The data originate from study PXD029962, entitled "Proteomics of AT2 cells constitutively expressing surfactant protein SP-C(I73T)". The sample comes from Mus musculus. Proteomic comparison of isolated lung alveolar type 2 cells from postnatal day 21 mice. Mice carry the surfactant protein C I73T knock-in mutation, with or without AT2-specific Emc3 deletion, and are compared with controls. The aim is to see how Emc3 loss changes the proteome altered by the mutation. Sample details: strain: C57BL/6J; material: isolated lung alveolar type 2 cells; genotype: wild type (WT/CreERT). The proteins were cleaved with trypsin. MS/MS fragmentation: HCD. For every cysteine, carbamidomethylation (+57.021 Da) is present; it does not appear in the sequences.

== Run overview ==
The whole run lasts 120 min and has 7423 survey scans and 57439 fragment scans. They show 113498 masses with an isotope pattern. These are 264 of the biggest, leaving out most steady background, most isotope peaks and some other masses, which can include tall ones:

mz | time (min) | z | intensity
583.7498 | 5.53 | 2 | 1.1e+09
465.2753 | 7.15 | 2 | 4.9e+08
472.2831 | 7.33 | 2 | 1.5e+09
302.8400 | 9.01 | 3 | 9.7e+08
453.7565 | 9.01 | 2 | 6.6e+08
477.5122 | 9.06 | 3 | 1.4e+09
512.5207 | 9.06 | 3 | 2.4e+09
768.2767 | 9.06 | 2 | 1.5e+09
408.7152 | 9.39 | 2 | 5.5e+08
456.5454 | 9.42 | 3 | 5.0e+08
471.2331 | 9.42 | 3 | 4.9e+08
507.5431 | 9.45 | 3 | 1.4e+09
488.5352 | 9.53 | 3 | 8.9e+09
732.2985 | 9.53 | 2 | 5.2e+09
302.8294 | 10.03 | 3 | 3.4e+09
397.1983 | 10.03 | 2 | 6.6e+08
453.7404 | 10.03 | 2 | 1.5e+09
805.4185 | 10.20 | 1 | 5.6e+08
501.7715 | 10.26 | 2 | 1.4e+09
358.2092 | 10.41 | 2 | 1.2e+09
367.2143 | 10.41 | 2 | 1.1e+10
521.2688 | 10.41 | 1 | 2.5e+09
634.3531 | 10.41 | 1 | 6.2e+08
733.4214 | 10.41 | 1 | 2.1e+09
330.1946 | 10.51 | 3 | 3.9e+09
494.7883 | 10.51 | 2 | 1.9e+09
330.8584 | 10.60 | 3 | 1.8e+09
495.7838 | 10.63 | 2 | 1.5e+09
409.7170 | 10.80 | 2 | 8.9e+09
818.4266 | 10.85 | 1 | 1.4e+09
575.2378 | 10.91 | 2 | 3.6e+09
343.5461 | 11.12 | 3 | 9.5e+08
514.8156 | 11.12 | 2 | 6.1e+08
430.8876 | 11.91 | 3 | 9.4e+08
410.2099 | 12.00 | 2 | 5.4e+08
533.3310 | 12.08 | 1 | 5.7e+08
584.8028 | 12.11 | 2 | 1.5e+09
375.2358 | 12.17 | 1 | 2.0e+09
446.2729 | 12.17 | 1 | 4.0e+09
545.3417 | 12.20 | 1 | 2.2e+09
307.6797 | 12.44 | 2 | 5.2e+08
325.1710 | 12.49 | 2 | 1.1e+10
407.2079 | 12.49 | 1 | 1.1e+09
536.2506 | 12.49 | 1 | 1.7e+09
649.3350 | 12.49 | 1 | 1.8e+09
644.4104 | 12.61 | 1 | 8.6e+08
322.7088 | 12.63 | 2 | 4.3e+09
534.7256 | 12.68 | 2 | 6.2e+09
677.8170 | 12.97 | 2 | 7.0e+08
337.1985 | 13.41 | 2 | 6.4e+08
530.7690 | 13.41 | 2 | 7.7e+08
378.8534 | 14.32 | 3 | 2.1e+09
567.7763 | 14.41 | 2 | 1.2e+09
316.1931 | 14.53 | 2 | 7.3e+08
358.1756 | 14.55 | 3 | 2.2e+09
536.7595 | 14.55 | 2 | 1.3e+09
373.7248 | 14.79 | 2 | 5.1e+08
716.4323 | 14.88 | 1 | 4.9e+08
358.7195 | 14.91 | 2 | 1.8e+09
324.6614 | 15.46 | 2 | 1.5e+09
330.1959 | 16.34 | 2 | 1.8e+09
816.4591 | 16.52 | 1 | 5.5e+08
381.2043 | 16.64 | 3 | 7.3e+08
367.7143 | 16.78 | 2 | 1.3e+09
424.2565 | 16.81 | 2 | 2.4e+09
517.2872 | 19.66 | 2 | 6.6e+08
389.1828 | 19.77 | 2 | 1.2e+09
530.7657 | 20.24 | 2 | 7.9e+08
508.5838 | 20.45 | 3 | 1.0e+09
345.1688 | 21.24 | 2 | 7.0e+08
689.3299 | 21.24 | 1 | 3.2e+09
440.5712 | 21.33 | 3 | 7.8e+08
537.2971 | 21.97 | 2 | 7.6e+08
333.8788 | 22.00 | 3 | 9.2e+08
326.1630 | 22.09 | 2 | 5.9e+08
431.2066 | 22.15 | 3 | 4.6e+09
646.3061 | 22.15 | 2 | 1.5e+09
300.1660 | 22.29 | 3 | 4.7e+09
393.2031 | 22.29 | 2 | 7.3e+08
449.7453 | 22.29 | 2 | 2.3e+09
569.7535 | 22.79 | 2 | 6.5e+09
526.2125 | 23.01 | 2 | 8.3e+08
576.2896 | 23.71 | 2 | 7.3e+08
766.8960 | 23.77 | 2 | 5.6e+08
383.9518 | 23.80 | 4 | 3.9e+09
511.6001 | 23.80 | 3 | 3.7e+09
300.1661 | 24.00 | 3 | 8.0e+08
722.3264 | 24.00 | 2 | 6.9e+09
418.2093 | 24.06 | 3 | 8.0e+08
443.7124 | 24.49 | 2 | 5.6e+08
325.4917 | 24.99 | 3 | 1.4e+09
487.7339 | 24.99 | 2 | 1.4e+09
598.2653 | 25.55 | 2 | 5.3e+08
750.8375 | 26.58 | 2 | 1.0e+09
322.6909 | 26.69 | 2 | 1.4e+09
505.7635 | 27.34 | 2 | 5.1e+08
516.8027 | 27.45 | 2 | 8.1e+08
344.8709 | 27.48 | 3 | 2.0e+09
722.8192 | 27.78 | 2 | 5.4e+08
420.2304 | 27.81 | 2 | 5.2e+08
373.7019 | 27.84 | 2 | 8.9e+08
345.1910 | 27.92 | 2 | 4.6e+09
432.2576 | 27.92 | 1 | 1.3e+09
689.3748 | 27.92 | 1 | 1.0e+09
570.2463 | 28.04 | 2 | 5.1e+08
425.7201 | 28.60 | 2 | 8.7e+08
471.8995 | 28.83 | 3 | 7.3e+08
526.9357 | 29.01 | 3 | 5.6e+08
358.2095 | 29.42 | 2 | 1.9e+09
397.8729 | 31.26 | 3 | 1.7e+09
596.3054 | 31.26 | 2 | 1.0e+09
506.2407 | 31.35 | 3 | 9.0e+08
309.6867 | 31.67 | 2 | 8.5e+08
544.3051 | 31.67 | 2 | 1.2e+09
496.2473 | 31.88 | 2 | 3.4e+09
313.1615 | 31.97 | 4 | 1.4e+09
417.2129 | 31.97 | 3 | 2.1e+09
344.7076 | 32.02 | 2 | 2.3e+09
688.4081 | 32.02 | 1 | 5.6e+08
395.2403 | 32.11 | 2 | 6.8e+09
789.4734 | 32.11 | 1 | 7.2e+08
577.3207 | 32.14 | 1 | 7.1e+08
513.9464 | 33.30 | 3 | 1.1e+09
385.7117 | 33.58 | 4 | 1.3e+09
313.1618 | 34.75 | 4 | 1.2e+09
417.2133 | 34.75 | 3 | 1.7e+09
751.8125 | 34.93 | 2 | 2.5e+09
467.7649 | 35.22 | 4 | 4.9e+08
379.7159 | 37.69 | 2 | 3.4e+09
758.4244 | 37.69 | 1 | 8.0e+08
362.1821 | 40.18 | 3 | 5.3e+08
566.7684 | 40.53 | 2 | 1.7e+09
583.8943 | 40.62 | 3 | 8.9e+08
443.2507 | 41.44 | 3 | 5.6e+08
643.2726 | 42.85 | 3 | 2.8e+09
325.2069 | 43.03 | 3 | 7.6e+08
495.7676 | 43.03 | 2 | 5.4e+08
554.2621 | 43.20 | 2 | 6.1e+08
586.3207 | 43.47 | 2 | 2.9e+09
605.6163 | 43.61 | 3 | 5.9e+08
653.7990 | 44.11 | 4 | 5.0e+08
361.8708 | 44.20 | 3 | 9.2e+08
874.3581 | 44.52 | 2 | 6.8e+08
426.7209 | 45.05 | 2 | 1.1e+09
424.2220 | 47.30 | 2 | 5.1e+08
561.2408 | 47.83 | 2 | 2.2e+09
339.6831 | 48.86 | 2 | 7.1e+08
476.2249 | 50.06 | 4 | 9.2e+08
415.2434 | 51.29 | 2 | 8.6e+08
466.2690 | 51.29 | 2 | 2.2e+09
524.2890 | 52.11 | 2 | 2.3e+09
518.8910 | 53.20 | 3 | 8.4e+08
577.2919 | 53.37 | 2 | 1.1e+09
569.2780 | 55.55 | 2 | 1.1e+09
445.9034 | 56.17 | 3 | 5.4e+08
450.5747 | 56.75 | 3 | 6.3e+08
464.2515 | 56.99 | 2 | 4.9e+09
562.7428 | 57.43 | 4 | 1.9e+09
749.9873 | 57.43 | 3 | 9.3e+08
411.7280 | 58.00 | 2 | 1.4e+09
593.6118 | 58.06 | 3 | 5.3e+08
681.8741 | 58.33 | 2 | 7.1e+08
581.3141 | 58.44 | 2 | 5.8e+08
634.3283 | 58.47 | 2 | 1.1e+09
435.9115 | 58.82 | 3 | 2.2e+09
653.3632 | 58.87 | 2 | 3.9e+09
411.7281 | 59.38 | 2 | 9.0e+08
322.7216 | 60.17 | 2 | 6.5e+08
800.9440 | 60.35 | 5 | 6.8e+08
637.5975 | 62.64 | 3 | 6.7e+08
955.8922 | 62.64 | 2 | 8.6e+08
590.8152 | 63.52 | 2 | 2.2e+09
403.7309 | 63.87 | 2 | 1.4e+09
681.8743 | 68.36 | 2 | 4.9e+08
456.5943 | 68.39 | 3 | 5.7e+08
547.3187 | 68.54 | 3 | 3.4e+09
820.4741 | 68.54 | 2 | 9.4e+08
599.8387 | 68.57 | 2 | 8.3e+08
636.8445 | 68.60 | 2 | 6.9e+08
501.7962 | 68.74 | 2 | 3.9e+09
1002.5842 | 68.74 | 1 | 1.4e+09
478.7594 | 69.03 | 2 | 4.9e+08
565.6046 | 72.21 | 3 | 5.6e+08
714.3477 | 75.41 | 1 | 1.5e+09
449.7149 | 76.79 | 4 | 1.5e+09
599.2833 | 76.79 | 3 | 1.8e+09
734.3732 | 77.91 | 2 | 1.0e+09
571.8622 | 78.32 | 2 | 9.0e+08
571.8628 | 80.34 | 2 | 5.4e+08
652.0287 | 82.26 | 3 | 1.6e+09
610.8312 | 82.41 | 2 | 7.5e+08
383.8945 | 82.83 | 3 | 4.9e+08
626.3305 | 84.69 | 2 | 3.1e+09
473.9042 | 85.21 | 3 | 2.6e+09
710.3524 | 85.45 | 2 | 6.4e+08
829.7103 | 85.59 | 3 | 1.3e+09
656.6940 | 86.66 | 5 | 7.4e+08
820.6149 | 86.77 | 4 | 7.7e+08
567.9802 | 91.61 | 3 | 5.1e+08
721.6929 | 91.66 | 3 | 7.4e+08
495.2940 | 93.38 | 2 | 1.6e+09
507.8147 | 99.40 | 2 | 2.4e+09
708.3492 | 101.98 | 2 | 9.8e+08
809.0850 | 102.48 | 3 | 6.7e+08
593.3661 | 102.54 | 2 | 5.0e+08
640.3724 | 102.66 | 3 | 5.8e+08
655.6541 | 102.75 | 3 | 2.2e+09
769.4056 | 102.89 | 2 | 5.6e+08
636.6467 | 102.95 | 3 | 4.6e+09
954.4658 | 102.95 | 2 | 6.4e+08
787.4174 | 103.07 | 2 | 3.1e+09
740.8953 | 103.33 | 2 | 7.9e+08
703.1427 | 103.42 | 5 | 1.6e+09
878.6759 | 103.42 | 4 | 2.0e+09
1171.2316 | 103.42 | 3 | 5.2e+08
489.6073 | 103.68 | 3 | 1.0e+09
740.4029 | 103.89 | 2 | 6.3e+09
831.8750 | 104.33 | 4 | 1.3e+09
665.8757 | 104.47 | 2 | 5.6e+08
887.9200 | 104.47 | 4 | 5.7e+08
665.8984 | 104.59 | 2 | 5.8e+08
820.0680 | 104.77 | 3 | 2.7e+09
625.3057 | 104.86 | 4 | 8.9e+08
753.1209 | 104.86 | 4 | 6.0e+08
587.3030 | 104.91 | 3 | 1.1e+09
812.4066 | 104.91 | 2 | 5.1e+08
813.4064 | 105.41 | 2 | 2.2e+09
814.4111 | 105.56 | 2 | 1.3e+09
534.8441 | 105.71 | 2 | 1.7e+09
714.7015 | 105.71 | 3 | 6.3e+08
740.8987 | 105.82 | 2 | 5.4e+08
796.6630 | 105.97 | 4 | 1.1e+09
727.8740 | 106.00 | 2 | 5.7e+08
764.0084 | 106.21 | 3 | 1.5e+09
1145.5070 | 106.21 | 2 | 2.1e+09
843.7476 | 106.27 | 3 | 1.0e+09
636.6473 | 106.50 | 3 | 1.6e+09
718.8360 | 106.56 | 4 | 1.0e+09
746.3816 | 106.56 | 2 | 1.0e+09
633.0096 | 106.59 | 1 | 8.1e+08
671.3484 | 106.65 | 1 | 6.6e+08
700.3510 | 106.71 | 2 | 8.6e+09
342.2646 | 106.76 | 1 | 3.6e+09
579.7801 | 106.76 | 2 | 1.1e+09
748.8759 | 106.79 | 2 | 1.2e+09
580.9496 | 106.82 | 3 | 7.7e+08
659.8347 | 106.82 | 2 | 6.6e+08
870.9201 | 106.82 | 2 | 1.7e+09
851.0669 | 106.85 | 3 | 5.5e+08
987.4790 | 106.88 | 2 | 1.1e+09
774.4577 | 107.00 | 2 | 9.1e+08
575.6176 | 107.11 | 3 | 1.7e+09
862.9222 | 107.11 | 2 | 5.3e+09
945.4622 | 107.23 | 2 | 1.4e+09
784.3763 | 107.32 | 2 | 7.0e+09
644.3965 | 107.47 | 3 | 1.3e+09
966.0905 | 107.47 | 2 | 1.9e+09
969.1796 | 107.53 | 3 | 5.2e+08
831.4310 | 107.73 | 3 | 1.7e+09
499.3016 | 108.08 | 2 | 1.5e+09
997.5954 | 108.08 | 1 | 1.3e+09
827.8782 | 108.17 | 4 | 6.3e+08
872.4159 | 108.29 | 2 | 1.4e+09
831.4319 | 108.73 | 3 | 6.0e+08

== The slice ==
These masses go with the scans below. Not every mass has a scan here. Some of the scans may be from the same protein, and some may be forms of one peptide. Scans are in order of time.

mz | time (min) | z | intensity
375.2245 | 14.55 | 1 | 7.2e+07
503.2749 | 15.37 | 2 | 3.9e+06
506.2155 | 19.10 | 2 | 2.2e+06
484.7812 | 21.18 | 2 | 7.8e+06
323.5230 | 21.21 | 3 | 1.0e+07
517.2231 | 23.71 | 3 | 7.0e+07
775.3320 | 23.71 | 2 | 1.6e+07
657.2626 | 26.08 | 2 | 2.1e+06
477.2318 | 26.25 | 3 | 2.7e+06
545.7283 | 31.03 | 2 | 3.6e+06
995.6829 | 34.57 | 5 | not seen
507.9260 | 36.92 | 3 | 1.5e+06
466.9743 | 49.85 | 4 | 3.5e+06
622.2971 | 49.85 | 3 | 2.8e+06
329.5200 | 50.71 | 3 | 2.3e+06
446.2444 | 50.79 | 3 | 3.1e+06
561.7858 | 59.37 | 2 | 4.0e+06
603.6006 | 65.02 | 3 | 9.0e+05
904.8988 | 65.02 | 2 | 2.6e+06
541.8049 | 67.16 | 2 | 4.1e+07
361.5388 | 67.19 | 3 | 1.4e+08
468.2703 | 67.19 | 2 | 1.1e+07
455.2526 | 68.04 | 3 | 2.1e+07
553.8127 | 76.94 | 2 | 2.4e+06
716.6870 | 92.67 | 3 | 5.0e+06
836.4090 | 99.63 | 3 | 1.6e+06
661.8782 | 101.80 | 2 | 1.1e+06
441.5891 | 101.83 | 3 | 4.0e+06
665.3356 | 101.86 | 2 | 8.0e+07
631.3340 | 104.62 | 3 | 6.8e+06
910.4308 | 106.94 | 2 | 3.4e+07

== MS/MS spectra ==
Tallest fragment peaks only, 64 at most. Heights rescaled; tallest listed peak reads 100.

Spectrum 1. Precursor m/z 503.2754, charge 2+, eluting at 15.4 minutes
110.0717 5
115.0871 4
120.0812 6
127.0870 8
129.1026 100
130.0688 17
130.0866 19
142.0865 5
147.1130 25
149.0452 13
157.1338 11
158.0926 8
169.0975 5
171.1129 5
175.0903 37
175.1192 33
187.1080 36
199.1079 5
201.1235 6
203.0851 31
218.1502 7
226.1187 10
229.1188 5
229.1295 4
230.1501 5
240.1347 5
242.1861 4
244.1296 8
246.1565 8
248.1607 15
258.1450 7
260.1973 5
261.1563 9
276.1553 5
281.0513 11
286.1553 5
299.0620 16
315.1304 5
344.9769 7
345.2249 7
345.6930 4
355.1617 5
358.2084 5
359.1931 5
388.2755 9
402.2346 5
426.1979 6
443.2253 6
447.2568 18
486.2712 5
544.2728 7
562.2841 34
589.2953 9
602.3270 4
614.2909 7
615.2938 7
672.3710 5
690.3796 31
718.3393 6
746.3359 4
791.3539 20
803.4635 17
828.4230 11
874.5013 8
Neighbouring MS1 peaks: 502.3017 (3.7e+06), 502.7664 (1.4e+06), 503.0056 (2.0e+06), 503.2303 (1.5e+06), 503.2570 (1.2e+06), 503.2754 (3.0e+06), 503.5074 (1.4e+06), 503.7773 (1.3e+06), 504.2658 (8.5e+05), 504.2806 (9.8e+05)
Top hit: MAIKDAQTK
Estimated probability: 0.99
Matched peaks: 147.11: y1, 248.16: y2, 447.26: y4, 562.28: y5, 690.38: y6, 345.69: y6^2, 803.46: y7, 402.23: y7^2, 874.50: y8, 203.09: b2, 129.10: y1-H2O, 130.09: y1-NH3, 230.15: y2-H2O, 358.21: y3-H2O, 359.19: y3-NH3, 544.27: y5-H2O, 672.37: y6-H2O, 175.09: a2, 315.13: internal DAQ, 443.23: internal KDAQ

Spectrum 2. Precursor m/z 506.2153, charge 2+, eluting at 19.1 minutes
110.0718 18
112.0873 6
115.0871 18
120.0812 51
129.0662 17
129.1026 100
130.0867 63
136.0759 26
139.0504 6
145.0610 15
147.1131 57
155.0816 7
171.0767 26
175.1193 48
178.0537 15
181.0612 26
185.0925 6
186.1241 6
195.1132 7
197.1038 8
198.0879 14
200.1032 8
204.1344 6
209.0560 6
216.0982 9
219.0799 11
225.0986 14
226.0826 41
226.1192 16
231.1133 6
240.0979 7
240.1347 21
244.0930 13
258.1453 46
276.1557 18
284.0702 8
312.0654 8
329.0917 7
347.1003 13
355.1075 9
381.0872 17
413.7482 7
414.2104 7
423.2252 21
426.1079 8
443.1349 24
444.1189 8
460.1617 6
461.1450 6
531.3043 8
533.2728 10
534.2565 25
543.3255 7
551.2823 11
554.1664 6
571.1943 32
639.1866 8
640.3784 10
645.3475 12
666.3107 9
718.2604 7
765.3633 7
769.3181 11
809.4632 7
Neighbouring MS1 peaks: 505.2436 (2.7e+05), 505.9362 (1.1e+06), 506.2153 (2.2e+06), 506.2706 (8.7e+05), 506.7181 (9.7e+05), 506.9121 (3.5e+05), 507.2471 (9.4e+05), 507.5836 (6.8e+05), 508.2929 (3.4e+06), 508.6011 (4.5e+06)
Top hit: QSEEDEFK
Estimated probability: 0.90
Matched peaks: 147.11: y1, 423.23: y3, 216.10: b2, 718.26: b6, 129.10: y1-H2O, 130.09: y1-NH3, 198.09: b2-H2O, 571.19: b5-H2O, 120.08: F immonium

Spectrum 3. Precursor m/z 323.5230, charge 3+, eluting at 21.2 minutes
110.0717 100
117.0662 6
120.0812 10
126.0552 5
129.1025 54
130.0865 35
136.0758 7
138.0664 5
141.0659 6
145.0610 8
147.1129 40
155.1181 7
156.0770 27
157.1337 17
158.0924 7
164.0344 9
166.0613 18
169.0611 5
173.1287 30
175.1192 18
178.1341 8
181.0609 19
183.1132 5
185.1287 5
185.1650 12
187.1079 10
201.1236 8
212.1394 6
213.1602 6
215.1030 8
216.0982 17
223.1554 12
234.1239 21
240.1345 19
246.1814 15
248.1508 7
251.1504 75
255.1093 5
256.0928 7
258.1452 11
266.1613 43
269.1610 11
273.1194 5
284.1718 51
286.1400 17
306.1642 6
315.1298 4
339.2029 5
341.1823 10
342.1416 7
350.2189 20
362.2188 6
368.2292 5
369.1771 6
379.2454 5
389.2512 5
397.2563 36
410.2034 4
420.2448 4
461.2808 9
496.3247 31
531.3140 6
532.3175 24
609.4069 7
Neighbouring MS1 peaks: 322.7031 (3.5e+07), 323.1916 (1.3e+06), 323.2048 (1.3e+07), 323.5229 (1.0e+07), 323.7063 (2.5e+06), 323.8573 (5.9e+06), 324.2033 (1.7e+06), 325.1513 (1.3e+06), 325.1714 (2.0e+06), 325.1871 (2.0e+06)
Top hit: SQGSLVLHK
Estimated probability: 0.99
Matched peaks: 147.11: y1, 284.17: y2, 397.26: y3, 496.32: y4, 609.41: y5, 216.10: b2, 273.12: b3, 129.10: y1-H2O, 130.09: y1-NH3, 266.16: y2-H2O, 379.25: y3-H2O, 368.23: y7-H2O^2, 255.11: b3-H2O, 256.09: b3-NH3, 342.14: b4-H2O, 240.13: internal GSL-H2O, 258.15: internal GSL, 350.22: internal VLH, 110.07: H immonium

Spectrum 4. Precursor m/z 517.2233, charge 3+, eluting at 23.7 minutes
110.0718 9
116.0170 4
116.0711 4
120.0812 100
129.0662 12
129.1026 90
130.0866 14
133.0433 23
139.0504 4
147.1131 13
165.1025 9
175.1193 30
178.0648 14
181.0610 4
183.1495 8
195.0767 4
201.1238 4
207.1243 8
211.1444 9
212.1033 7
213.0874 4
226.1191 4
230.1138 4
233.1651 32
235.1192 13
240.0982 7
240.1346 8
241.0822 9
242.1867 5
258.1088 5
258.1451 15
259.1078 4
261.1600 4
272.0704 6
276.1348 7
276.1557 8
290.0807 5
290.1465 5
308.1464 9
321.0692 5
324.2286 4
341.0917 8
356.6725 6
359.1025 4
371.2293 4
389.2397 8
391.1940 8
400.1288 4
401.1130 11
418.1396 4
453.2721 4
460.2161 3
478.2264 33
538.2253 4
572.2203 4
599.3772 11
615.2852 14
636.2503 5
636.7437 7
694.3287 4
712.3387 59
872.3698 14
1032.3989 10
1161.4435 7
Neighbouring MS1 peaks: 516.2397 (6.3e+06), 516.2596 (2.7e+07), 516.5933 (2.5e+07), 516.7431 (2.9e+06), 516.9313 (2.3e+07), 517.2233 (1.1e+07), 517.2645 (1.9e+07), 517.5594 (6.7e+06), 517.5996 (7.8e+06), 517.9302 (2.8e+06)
Top hit: LFQECCPHSTDR
Estimated probability: 0.99
Matched peaks: 175.12: y1, 290.15: y2, 391.19: y3, 478.23: y4, 615.29: y5, 308.15: y5^2, 712.34: y6, 356.67: y6^2, 872.37: y7, 1032.40: y8, 1161.44: y9, 261.16: b2, 460.22: y4-H2O, 694.33: y6-H2O, 572.22: y9-H2O^2, 636.25: y10-H2O^2, 636.74: y10-NH3^2, 233.17: a2, 207.12: internal PH-CO, 230.11: internal QE-CO, 235.12: internal PH, 240.10: internal QE-H2O, 258.11: internal QE, 272.07: internal EC-H2O, 276.13: internal FQ, 290.08: internal EC, 321.07: internal CC, 400.13: internal QEC-H2O, 418.14: internal QEC, 538.23: internal PHSTD, 110.07: H immonium, 120.08: F immonium, 133.04: C(cam) immonium

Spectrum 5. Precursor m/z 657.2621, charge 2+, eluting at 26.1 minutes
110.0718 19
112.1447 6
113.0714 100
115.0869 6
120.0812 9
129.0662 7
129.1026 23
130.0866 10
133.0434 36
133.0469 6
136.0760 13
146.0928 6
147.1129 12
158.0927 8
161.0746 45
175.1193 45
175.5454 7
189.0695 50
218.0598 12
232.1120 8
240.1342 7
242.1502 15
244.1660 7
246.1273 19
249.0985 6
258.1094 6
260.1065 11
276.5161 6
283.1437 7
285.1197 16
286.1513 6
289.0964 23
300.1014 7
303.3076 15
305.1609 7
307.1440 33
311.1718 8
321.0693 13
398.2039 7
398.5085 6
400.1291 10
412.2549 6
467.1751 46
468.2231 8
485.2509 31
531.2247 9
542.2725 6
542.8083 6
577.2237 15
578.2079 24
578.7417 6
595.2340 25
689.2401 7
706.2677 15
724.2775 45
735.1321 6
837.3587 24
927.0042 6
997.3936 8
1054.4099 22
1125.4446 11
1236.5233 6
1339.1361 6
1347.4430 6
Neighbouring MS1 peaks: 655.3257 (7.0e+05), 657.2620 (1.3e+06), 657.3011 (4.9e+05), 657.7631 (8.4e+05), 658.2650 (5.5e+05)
Top hit: GMAGCIEQCCK
Estimated probability: 0.99
Matched peaks: 147.11: y1, 307.14: y2, 467.18: y3, 595.23: y4, 724.28: y5, 837.36: y6, 997.39: y7, 1054.41: y8, 1125.44: y9, 189.07: b2, 260.11: b3, 129.10: y1-H2O, 130.09: y1-NH3, 577.22: y4-H2O, 578.21: y4-NH3, 706.27: y5-H2O, 161.07: a2, 232.11: a3, 289.10: internal AGC, 531.22: internal CIEQ, 133.04: C(cam) immonium

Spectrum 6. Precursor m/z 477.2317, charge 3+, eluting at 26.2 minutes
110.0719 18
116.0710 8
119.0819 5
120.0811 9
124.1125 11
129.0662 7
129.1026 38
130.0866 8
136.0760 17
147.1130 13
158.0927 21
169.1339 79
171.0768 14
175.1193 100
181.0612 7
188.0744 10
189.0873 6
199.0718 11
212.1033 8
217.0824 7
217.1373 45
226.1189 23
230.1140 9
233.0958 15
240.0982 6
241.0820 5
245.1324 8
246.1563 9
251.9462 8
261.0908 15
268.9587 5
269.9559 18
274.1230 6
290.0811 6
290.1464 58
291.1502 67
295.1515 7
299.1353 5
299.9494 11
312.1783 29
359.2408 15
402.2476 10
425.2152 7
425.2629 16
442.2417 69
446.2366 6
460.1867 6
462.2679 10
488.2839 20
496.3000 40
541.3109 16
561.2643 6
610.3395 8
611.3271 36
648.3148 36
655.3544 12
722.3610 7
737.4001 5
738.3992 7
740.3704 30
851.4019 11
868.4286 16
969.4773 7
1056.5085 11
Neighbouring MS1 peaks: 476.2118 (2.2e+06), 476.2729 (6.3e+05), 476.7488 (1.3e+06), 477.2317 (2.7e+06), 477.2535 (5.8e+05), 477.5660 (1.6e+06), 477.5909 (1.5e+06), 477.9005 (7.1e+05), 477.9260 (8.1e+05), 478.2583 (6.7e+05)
Top hit: IMESTQEDALHR
Estimated probability: 0.99
Matched peaks: 175.12: y1, 312.18: y2, 425.26: y3, 496.30: y4, 611.33: y5, 740.37: y6, 868.43: y7, 969.48: y8, 1056.51: y9, 245.13: b2, 158.09: y1-NH3, 295.15: y2-NH3, 722.36: y6-H2O, 851.40: y7-NH3, 217.14: a2, 110.07: H immonium
Likely interfering peptide: RGLDVNKCEIAR [z=3] - 246.16: y2, 359.24: y3, 442.24: b4, 488.28: y4, 541.31: b5, 648.31: y5, 655.35: b6

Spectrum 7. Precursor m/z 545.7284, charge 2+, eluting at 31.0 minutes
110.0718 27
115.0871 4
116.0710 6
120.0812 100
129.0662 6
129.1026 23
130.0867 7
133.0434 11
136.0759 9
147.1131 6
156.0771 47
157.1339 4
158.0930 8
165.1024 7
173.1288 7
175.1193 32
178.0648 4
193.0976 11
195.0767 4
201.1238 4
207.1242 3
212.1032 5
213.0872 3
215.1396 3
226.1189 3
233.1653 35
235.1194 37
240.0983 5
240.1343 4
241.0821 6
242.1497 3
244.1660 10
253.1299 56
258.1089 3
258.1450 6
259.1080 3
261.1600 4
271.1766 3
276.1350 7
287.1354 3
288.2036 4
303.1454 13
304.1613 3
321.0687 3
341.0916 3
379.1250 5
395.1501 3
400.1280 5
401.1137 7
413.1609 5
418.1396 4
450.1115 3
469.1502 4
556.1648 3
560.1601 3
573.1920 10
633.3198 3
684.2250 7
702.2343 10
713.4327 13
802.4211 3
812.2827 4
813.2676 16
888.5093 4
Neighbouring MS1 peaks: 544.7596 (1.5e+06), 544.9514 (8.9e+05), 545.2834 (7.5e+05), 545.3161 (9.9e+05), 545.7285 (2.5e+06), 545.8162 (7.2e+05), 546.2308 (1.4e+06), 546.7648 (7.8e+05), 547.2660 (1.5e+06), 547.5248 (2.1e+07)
Relative to scan 4, this peptide measures about 459.21 Da lighter. Recurring here: that scan's b2. Shifted by that mass: that scan's y5 to 156.08 (y1 here), y6 to 253.13 (y2 here), y7 to 413.16 (y3 here), y8 to 573.19 (y4 here), y9 to 702.23 (y5 here).
Top hit: LFQECCPH
Estimated probability: 0.99
Matched peaks: 156.08: y1, 253.13: y2, 413.16: y3, 573.19: y4, 702.23: y5, 261.16: b2, 235.12: y2-H2O, 395.15: y3-H2O, 684.23: y5-H2O, 812.28: y6-H2O, 813.27: y6-NH3, 233.17: a2, 240.10: internal QE-H2O, 258.11: internal QE, 276.14: internal FQ, 321.07: internal CC, 400.13: internal QEC-H2O, 418.14: internal QEC, 450.11: internal ECC, 110.07: H immonium, 120.08: F immonium, 133.04: C(cam) immonium

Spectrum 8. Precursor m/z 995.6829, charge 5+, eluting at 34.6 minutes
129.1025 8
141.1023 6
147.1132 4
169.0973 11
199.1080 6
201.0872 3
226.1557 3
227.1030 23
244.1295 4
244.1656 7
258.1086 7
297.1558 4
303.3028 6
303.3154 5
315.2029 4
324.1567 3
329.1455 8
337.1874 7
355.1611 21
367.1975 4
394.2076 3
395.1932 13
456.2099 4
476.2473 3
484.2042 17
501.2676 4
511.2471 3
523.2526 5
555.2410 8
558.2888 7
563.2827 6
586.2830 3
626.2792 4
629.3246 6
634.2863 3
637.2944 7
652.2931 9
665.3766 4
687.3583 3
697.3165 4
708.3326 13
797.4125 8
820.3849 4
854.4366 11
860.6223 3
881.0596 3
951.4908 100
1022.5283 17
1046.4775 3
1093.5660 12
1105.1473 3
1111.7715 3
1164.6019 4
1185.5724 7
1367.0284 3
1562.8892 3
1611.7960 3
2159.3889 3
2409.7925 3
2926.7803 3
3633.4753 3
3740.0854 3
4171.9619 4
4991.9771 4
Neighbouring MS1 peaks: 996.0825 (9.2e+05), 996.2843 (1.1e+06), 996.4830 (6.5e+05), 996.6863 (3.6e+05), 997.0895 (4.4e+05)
Top hit: no reliable match

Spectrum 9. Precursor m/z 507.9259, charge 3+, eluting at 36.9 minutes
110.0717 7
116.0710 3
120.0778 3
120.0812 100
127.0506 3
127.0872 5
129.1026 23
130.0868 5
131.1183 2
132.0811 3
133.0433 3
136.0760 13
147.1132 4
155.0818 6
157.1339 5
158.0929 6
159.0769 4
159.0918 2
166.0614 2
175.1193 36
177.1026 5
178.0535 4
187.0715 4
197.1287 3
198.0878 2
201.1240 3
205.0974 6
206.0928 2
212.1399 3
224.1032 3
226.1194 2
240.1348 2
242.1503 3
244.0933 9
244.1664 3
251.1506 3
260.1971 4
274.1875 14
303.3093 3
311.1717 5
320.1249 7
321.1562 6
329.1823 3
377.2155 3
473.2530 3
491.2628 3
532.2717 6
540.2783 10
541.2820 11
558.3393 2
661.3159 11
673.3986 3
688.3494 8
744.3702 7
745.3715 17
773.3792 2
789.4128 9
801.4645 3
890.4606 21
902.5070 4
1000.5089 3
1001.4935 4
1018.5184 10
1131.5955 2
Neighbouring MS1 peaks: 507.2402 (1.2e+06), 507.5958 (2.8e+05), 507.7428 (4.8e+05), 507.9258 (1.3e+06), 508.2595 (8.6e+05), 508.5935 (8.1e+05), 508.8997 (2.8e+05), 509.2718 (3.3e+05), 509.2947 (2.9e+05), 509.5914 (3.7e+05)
Top hit: FGDAIQTKEEEVR
Estimated probability: 0.99
Matched peaks: 175.12: y1, 274.19: y2, 532.27: y4, 661.32: y5, 789.41: y6, 890.46: y7, 1018.52: y8, 1131.60: y9, 205.10: b2, 320.12: b3, 158.09: y1-NH3, 1000.51: y8-H2O, 1001.49: y8-NH3, 177.10: a2, 159.08: internal DA-CO, 187.07: internal DA, 242.15: internal IQ, 244.09: internal GDA, 120.08: F immonium

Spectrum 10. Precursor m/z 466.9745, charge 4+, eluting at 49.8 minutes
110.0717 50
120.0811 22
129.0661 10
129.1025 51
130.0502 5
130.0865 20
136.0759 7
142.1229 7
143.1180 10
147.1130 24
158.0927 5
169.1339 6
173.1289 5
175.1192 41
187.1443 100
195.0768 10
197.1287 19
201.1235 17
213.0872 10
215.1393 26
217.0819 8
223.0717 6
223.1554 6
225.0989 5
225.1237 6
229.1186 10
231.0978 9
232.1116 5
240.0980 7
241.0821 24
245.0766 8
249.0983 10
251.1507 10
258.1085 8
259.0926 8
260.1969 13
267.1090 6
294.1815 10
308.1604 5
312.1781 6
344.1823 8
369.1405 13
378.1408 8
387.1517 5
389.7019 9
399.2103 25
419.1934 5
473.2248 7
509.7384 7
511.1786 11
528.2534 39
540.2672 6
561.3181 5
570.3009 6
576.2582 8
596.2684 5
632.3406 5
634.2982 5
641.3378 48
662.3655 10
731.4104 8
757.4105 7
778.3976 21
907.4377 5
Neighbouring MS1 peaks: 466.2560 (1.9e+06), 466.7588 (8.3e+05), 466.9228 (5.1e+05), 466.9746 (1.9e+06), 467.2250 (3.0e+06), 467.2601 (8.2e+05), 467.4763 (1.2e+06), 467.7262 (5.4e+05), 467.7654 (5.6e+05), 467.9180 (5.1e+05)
Top hit: TIEEQLDEEHLESHR
Estimated probability: 0.99
Matched peaks: 175.12: y1, 312.18: y2, 399.21: y3, 528.25: y4, 641.34: y5, 778.40: y6, 389.70: y6^2, 907.44: y7, 576.26: y9^2, 215.14: b2, 344.18: b3, 473.22: b4, 158.09: y1-NH3, 509.74: y8-H2O^2, 197.13: b2-H2O, 187.14: a2, 201.12: internal LD-CO, 217.08: internal ES, 223.16: internal HL-CO, 225.10: internal SH, 229.12: internal LD, 231.10: internal EE-CO, 240.10: internal EQ-H2O, 241.08: internal EE-H2O, 245.08: internal DE, 249.10: internal EH-H2O, 251.15: internal HL, 258.11: internal EQ, 259.09: internal EE, 267.11: internal EH, 369.14: internal EEQ-H2O, 387.15: internal EEQ, 511.18: internal DEEH, 110.07: H immonium

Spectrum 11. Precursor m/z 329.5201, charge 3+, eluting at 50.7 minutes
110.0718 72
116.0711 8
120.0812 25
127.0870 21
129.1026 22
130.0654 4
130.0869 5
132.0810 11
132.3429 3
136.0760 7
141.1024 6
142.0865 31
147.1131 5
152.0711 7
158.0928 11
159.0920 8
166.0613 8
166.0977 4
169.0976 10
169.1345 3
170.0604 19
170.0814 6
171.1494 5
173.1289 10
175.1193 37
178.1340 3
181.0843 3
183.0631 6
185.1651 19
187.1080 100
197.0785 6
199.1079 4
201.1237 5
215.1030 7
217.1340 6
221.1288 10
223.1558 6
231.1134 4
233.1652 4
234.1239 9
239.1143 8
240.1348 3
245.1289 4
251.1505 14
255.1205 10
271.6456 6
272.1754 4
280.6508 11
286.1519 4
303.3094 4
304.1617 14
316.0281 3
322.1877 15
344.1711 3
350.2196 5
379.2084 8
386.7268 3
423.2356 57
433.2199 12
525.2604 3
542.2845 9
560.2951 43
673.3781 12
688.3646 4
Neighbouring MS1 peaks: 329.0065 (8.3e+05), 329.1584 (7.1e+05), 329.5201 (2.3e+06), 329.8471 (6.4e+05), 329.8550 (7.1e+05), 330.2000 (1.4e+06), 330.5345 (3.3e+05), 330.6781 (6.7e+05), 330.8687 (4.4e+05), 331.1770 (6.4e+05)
Top hit: DVVLHTFR
Estimated probability: 0.99
Matched peaks: 175.12: y1, 322.19: y2, 423.24: y3, 560.30: y4, 280.65: y4^2, 673.38: y5, 386.73: y6^2, 215.10: b2, 158.09: y1-NH3, 542.28: y4-H2O, 271.65: y4-H2O^2, 187.11: a2, 223.16: internal LH-CO, 239.11: internal HT, 251.15: internal LH, 350.22: internal VLH, 110.07: H immonium, 120.08: F immonium

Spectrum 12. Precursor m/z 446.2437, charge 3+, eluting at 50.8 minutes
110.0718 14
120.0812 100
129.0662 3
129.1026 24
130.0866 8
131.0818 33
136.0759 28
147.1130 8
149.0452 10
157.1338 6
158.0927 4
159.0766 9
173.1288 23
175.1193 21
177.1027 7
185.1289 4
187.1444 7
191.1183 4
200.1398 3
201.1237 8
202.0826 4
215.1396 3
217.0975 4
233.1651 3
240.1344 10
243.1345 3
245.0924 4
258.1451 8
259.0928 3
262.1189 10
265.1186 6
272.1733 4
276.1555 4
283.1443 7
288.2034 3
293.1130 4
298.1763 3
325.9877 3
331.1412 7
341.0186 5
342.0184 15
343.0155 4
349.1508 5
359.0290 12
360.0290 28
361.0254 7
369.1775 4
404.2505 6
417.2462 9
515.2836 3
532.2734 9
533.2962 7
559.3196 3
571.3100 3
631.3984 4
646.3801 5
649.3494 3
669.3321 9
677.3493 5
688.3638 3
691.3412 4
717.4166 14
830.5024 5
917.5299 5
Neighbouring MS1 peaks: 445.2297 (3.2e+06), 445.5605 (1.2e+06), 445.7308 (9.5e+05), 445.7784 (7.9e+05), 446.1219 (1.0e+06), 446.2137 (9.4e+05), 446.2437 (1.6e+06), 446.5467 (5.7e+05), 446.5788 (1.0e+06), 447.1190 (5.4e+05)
Top hit: SAFNSIAIEKEK
Estimated probability: 0.99
Matched peaks: 147.11: y1, 276.16: y2, 404.25: y3, 533.30: y4, 646.38: y5, 717.42: y6, 830.50: y7, 917.53: y8, 159.08: b2, 691.34: b7, 129.10: y1-H2O, 130.09: y1-NH3, 258.15: y2-H2O, 515.28: y4-H2O, 131.08: a2, 331.14: internal FNS-H2O, 349.15: internal FNS, 120.08: F immonium

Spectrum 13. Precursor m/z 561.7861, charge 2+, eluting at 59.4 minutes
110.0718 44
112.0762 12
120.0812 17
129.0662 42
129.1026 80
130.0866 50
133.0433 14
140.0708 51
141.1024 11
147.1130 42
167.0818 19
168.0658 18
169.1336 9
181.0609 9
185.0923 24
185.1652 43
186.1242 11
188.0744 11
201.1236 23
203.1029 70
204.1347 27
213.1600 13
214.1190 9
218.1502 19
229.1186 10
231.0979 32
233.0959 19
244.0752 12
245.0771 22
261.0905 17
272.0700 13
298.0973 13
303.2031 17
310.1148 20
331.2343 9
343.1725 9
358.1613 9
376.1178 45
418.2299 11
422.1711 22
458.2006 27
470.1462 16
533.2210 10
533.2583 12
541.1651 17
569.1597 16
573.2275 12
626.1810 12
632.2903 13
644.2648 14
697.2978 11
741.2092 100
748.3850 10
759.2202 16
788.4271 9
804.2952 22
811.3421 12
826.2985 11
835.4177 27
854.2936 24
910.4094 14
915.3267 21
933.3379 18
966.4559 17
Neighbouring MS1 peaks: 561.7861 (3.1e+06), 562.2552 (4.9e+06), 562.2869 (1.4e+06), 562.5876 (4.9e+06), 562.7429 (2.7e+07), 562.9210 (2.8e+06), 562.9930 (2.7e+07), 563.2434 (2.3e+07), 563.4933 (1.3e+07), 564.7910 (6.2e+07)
Top hit: LVVNFQCDK
Estimated probability: 0.99
Matched peaks: 147.11: y1, 422.17: y3, 697.30: y5, 811.34: y6, 910.41: y7, 213.16: b2, 129.10: y1-H2O, 130.09: y1-NH3, 185.17: a2, 120.08: F immonium, 133.04: C(cam) immonium

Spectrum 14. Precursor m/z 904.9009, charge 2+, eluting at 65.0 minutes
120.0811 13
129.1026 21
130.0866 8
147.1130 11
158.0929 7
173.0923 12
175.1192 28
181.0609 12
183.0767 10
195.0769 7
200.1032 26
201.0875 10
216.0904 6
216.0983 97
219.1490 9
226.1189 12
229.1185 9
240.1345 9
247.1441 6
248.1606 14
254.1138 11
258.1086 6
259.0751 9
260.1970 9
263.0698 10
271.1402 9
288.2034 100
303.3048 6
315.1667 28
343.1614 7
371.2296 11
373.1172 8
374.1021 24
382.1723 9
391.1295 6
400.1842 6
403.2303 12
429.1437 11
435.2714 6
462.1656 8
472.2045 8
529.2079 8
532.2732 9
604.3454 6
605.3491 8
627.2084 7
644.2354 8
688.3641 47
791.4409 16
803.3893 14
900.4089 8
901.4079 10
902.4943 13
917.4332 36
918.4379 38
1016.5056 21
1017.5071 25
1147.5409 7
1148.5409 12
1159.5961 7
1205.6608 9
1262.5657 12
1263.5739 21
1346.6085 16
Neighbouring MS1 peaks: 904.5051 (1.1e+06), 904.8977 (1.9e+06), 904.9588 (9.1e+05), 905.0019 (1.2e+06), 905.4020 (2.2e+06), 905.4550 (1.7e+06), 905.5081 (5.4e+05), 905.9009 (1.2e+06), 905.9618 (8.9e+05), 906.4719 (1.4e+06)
Top hit: EAAQM(+15.99)DMVNDGVEDLR
Estimated probability: 0.99
Matched peaks: 175.12: y1, 288.20: y2, 403.23: y3, 532.27: y4, 688.36: y6, 803.39: y7, 917.43: y8, 1016.51: y9, 1147.54: y10, 1262.57: y11, 201.09: b2, 400.18: b4, 158.09: y1-NH3, 900.41: y8-NH3, 183.08: b2-H2O, 254.11: b3-H2O, 382.17: b4-H2O, 529.21: b5-H2O, 644.24: b6-H2O, 173.09: a2, 271.14: internal AAQ, 391.13: internal QM(+15.99)D, 462.17: internal AQM(+15.99)D, 918.44: y8 iso1, 1017.51: y9 iso1

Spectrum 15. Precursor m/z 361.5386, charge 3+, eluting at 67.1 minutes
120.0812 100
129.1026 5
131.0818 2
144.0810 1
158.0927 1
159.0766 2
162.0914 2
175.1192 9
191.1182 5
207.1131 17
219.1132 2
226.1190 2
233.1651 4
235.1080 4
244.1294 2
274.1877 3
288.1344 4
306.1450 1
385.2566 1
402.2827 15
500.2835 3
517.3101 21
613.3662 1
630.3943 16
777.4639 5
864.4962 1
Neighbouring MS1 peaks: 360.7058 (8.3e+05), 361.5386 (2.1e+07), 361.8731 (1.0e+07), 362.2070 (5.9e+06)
Top hit: FASFIDKVR
Estimated probability: 0.99
Matched peaks: 175.12: y1, 274.19: y2, 402.28: y3, 517.31: y4, 630.39: y5, 777.46: y6, 864.50: y7, 219.11: b2, 306.15: b3, 158.09: y1-NH3, 385.26: y3-NH3, 500.28: y4-NH3, 613.37: y5-NH3, 288.13: b3-H2O, 191.12: a2, 131.08: internal AS-CO, 159.08: internal AS, 207.11: internal SF-CO, 235.11: internal SF, 244.13: internal DK, 120.08: F immonium

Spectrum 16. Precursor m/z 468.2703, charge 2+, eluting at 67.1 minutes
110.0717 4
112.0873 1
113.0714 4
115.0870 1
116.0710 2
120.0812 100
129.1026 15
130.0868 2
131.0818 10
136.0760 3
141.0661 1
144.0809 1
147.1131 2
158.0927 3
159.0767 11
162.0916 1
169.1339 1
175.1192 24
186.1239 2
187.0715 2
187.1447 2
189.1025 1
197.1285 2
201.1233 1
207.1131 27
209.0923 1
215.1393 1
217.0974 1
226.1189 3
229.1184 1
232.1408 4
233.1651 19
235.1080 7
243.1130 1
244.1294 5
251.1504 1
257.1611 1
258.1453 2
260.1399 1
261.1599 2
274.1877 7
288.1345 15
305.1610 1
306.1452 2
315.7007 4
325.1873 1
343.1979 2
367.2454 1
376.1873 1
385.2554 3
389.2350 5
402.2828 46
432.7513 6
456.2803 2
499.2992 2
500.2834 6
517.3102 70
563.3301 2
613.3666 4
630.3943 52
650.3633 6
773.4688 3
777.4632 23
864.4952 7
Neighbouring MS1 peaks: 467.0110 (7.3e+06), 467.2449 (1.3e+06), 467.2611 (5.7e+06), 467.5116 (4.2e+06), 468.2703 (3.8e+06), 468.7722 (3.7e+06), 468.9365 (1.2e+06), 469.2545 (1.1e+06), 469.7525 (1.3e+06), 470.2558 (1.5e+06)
Against scan 15, this peptide measures about 147.07 Da lighter. The two peak together, so the shorter may have broken off the longer in the ion source. Recurring here: scan 15's y1, y2, y3, y4, y5, y6 and y7. Moved by the same mass: scan 15's b3 to 159.08 (b2 here).
Top hit: ASFIDKVR
Estimated probability: 0.99
Matched peaks: 175.12: y1, 274.19: y2, 402.28: y3, 517.31: y4, 630.39: y5, 315.70: y5^2, 777.46: y6, 389.24: y6^2, 864.50: y7, 432.75: y7^2, 159.08: b2, 306.15: b3, 158.09: y1-NH3, 257.16: y2-NH3, 385.26: y3-NH3, 499.30: y4-H2O, 500.28: y4-NH3, 613.37: y5-NH3, 141.07: b2-H2O, 288.13: b3-H2O, 131.08: a2, 201.12: internal ID-CO, 207.11: internal SF-CO, 217.10: internal SF-H2O, 229.12: internal ID, 233.17: internal FI-CO, 235.11: internal SF, 244.13: internal DK, 261.16: internal FI, 343.20: internal DKV, 376.19: internal FID, 456.28: internal IDKV, 112.09: R-NH3 immonium, 120.08: F immonium

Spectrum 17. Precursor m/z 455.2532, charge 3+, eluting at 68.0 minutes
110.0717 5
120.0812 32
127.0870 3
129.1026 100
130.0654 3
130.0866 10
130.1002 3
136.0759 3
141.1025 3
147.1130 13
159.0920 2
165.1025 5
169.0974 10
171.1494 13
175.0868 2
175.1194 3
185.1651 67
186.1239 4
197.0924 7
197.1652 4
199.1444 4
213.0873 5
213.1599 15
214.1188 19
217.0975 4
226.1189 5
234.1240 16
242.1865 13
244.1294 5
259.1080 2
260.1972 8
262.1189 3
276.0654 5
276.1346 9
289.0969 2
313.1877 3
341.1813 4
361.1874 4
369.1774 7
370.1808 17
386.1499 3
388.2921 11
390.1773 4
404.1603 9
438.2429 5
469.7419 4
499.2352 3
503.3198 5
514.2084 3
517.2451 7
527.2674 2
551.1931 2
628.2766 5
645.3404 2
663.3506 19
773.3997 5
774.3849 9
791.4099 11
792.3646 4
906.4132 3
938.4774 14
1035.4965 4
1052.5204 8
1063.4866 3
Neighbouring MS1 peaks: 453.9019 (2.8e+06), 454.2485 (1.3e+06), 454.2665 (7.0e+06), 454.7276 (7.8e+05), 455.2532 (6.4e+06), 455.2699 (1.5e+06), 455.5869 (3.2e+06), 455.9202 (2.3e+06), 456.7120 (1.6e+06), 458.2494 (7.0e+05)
Relative to scan 13, the neutral mass is about 241.18 Da heavier. The peaks in common include scan 13's b2 and y1. Moved by the same mass: scan 13's y3 to 663.35 (y5 here), y5 to 938.48 (y7 here), y6 to 1052.52 (y8 here).
Top hit: LVVNFQCDKLK
Estimated probability: 0.99
Matched peaks: 147.11: y1, 260.20: y2, 388.29: y3, 503.32: y4, 663.35: y5, 791.41: y6, 938.48: y7, 469.74: y7^2, 1052.52: y8, 213.16: b2, 129.10: y1-H2O, 130.09: y1-NH3, 242.19: y2-H2O, 645.34: y5-H2O, 773.40: y6-H2O, 774.38: y6-NH3, 1035.50: y8-NH3, 185.17: a2, 171.15: internal VV-CO, 186.12: internal VN-CO, 199.14: internal VV, 214.12: internal VN, 234.12: internal NF-CO, 244.13: internal DK, 262.12: internal NF, 276.07: internal CD, 276.13: internal FQ, 289.10: internal QC, 313.19: internal VVN, 361.19: internal VNF, 390.18: internal NFQ, 404.16: internal CDK, 517.25: internal CDKL, 551.19: internal FQCD, 120.08: F immonium

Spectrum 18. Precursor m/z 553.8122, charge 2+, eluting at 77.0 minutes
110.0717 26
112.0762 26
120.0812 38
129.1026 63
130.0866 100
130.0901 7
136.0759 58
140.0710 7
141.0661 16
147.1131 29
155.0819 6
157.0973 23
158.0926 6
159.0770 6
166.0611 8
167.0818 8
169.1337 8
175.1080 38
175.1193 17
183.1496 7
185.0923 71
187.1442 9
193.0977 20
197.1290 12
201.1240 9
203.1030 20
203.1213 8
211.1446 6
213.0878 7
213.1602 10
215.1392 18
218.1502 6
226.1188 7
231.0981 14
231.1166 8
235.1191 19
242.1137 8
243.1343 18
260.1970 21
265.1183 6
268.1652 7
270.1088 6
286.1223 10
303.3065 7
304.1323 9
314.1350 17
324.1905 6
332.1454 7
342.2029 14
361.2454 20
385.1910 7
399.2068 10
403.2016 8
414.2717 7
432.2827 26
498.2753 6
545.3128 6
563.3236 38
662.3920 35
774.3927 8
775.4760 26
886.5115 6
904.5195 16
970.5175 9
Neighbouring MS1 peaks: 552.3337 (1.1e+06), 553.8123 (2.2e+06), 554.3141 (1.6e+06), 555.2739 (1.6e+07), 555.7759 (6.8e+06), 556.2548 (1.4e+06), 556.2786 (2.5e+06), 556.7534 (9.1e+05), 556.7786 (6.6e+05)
Top hit: TTELVMATLK
Estimated probability: 0.99
Matched peaks: 147.11: y1, 260.20: y2, 361.25: y3, 432.28: y4, 563.32: y5, 662.39: y6, 775.48: y7, 904.52: y8, 203.10: b2, 332.15: b3, 129.10: y1-H2O, 130.09: y1-NH3, 414.27: y4-H2O, 545.31: y5-H2O, 886.51: y8-H2O, 185.09: b2-H2O, 314.14: b3-H2O, 175.11: a2, 187.14: internal TL-CO, 197.13: internal TL-H2O, 203.12: internal VM-CO, 213.09: internal TE-H2O, 213.16: internal LV, 215.14: internal TL, 231.10: internal TE, 231.12: internal VM, 243.13: internal EL, 286.12: internal MAT-H2O, 304.13: internal MAT, 324.19: internal ELV-H2O, 342.20: internal ELV, 403.20: internal VMAT

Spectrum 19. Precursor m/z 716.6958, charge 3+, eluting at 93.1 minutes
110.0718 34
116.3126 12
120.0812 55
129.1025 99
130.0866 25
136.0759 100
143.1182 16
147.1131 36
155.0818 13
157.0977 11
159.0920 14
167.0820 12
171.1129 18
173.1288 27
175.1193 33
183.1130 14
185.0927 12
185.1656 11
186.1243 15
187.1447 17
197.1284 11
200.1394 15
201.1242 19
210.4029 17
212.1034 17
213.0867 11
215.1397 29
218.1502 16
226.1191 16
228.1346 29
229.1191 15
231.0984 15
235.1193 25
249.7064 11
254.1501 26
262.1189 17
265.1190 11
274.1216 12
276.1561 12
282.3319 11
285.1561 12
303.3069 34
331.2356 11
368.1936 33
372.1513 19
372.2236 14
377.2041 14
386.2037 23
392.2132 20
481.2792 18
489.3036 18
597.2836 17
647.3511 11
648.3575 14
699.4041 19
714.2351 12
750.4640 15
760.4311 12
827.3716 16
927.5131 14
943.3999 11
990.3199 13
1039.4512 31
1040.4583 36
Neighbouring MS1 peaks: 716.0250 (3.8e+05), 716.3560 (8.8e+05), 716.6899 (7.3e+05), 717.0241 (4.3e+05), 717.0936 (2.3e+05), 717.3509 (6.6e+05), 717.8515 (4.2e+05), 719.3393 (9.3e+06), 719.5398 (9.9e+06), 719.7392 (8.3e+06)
Top hit: none found

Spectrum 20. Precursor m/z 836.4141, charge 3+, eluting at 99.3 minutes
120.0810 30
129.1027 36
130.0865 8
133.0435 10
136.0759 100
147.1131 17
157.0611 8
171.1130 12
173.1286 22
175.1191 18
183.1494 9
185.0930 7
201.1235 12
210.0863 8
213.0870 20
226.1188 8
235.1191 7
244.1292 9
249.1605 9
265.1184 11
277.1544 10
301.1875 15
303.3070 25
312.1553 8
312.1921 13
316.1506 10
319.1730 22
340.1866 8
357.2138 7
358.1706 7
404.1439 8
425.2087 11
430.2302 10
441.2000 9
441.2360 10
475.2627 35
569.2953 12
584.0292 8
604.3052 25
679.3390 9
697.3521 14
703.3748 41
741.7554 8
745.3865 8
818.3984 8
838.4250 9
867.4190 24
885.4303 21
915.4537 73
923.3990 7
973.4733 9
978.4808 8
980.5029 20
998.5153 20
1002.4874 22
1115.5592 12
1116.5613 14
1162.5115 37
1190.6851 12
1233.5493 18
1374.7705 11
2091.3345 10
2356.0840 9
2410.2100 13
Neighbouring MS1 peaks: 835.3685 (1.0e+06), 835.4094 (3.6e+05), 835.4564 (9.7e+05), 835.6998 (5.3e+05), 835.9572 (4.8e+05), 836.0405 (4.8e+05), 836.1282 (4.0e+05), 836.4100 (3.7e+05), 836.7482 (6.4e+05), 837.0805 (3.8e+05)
Top hit: TPLEGAQTSIYLACSPDVEGVSGR
Estimated probability: 0.99
Matched peaks: 175.12: y1, 319.17: y3, 475.26: y5, 604.31: y6, 703.37: y7, 818.40: y8, 915.45: y9, 1002.49: y10, 1162.51: y11, 1233.55: y12, 312.19: b3, 441.24: b4, 569.30: b6, 697.35: b7, 885.43: b9, 998.52: b10, 679.34: b7-H2O, 867.42: b9-H2O, 980.50: b10-H2O, 171.11: a2, 173.13: internal SI-CO, 185.09: internal SP, 201.12: internal SI, 213.09: internal PD, 226.12: internal GVS-H2O, 244.13: internal GVS, 249.16: internal IY-CO, 277.15: internal IY, 312.16: internal PDV, 340.19: internal PLE, 358.17: internal GAQT, 430.23: internal QTSI, 441.20: internal PDVE, 133.04: C(cam) immonium, 136.08: Y immonium

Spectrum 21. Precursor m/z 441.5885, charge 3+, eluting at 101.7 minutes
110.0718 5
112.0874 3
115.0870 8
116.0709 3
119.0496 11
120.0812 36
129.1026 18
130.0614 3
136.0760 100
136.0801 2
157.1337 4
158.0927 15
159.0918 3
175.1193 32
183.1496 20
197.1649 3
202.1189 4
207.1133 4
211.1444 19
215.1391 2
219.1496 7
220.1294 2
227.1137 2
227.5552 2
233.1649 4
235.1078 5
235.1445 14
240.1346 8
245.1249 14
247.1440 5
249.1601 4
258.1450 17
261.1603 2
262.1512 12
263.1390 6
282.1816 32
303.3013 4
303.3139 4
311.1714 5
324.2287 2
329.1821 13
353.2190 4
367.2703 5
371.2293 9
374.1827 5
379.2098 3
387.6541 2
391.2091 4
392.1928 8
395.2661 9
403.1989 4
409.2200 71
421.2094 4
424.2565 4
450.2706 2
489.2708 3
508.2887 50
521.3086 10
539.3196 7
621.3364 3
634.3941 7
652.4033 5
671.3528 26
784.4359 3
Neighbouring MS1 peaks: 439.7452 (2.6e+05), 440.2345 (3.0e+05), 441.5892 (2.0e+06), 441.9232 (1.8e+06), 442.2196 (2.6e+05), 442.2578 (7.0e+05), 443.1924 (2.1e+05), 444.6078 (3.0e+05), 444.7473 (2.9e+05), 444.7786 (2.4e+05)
Top hit: EKPLALYVFSR
Estimated probability: 0.90
Next best: EKLPALYVFSR, probability 0.05
The peaks leave doubt about the order of one residue pair.
Matched peaks for the first candidate: 175.12: y1, 262.15: y2, 409.22: y3, 508.29: y4, 671.35: y5, 784.44: y6, 258.15: b2, 539.32: b5, 652.40: b6, 158.09: y1-NH3, 245.12: y2-NH3, 391.21: y3-H2O, 392.19: y3-NH3, 240.13: b2-H2O, 450.27: b4-H2O, 521.31: b5-H2O, 261.16: b5-H2O^2, 634.39: b6-H2O, 183.15: internal PL-CO, 207.11: internal FS-CO, 211.14: internal PL, 219.15: internal VF-CO, 235.11: internal FS, 235.14: internal YV-CO, 247.14: internal VF, 263.14: internal YV, 282.18: internal PLA, 395.27: internal PLAL, 112.09: R-NH3 immonium, 120.08: F immonium, 136.08: Y immonium

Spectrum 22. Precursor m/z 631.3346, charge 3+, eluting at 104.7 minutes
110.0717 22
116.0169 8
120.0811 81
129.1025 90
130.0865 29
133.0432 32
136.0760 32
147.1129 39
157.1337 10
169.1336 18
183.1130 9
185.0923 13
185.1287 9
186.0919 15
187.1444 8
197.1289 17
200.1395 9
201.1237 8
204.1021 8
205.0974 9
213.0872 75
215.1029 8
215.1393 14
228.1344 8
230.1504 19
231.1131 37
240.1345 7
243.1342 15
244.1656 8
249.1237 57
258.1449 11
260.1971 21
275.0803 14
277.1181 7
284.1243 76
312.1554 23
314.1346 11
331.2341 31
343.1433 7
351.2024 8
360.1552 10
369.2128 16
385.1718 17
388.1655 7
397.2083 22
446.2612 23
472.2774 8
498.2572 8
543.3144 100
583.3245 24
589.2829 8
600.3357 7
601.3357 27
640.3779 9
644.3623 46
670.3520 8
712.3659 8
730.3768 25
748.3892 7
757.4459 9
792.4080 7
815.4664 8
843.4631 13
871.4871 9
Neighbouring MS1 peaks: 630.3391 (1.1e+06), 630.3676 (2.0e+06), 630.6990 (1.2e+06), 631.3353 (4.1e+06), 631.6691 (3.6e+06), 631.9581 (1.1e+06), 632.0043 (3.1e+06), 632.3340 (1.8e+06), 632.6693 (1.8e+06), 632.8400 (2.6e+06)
Top hit: EFTKLEICNLTPDALK
Estimated probability: 0.99
Matched peaks: 147.11: y1, 260.20: y2, 331.23: y3, 446.26: y4, 543.31: y5, 644.36: y6, 757.45: y7, 871.49: y8, 277.12: b2, 748.39: b6, 129.10: y1-H2O, 130.09: y1-NH3, 360.16: b3-H2O, 601.34: b5-H2O, 730.38: b6-H2O, 843.46: b7-H2O, 249.12: a2, 284.12: internal PDA, 314.13: internal TPD, 385.17: internal TPDA, 388.17: internal ICN, 397.21: internal PDAL, 472.28: internal TKLE, 120.08: F immonium, 133.04: C(cam) immonium

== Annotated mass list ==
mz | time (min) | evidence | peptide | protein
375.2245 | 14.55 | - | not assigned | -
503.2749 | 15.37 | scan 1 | MAIKDAQTK | Krt8 (or a close relative)
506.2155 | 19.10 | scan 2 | QSEEDEFK | Pakap
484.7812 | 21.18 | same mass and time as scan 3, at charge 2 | SQGSLVLHK | Ralb
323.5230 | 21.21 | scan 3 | SQGSLVLHK | Ralb
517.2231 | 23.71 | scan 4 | LFQECCPHSTDR | Hnrnpk
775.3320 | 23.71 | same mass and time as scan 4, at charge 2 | LFQECCPHSTDR | Hnrnpk
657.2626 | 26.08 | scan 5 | GMAGCIEQCCK | Snx7
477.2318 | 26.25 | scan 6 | IMESTQEDALHR | Golgb1
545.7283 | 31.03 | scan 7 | LFQECCPH | Hnrnpk
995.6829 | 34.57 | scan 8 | not assigned | -
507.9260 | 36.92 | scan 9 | FGDAIQTKEEEVR | Golgb1
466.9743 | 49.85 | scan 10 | TIEEQLDEEHLESHR | Pakap
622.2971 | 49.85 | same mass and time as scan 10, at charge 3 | TIEEQLDEEHLESHR | Pakap
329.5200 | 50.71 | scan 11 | DVVLHTFR | Hdhd3
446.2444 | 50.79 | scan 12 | SAFNSIAIEKEK | Osbpl6
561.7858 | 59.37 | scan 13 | LVVNFQCDK | Tgm2
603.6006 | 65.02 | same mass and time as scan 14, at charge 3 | EAAQM(+15.99)DMVNDGVEDLR | Gstp1
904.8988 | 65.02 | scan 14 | EAAQM(+15.99)DMVNDGVEDLR | Gstp1
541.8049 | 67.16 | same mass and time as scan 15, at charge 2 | FASFIDKVR | Krt8 (or a close relative)
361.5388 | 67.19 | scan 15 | FASFIDKVR | Krt8 (or a close relative)
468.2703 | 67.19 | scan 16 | ASFIDKVR | Krt8 (or a close relative)
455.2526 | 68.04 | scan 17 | LVVNFQCDKLK | Tgm2
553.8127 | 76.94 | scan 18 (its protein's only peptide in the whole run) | TTELVMATLK | Uqcc3 (rests on one peptide)
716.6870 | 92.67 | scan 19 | not assigned | -
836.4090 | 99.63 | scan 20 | TPLEGAQTSIYLACSPDVEGVSGR | Rdh14
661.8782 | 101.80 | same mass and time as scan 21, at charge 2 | EKPLALYVFSR | Aldh3a2
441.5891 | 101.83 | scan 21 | EKPLALYVFSR | Aldh3a2
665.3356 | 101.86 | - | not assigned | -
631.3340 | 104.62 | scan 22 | EFTKLEICNLTPDALK | Capn1
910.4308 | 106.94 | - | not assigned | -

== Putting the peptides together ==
- Scans 1, 15 and 16: 3 peptides of Keratin, type II cytoskeletal 8 (Krt8, P11679). These scans cover residues 108-116 and 350-358 of its 490 residues. 2 of the peptides could also come from a close relative.
- Scans 2 and 10: 2 peptides of PALM2-AKAP2 fusion protein (Pakap, O54931). These scans cover residues 69-76 and 445-459 of its 1089 residues.
- Scans 4 and 7: 2 peptides of Heterogeneous nuclear ribonucleoprotein K (Hnrnpk, P61979). These scans cover residues 180-191 of its 463 residues.
- Scans 6 and 9: 2 peptides of Golgb1 protein (Golgb1, B2RWW2). These scans cover residues 45-56 and 2203-2215 of its 3238 residues.
- Scans 13 and 17: 2 peptides of Protein-glutamine gamma-glutamyltransferase 2 (Tgm2, P21981). These scans cover residues 663-673 of its 686 residues.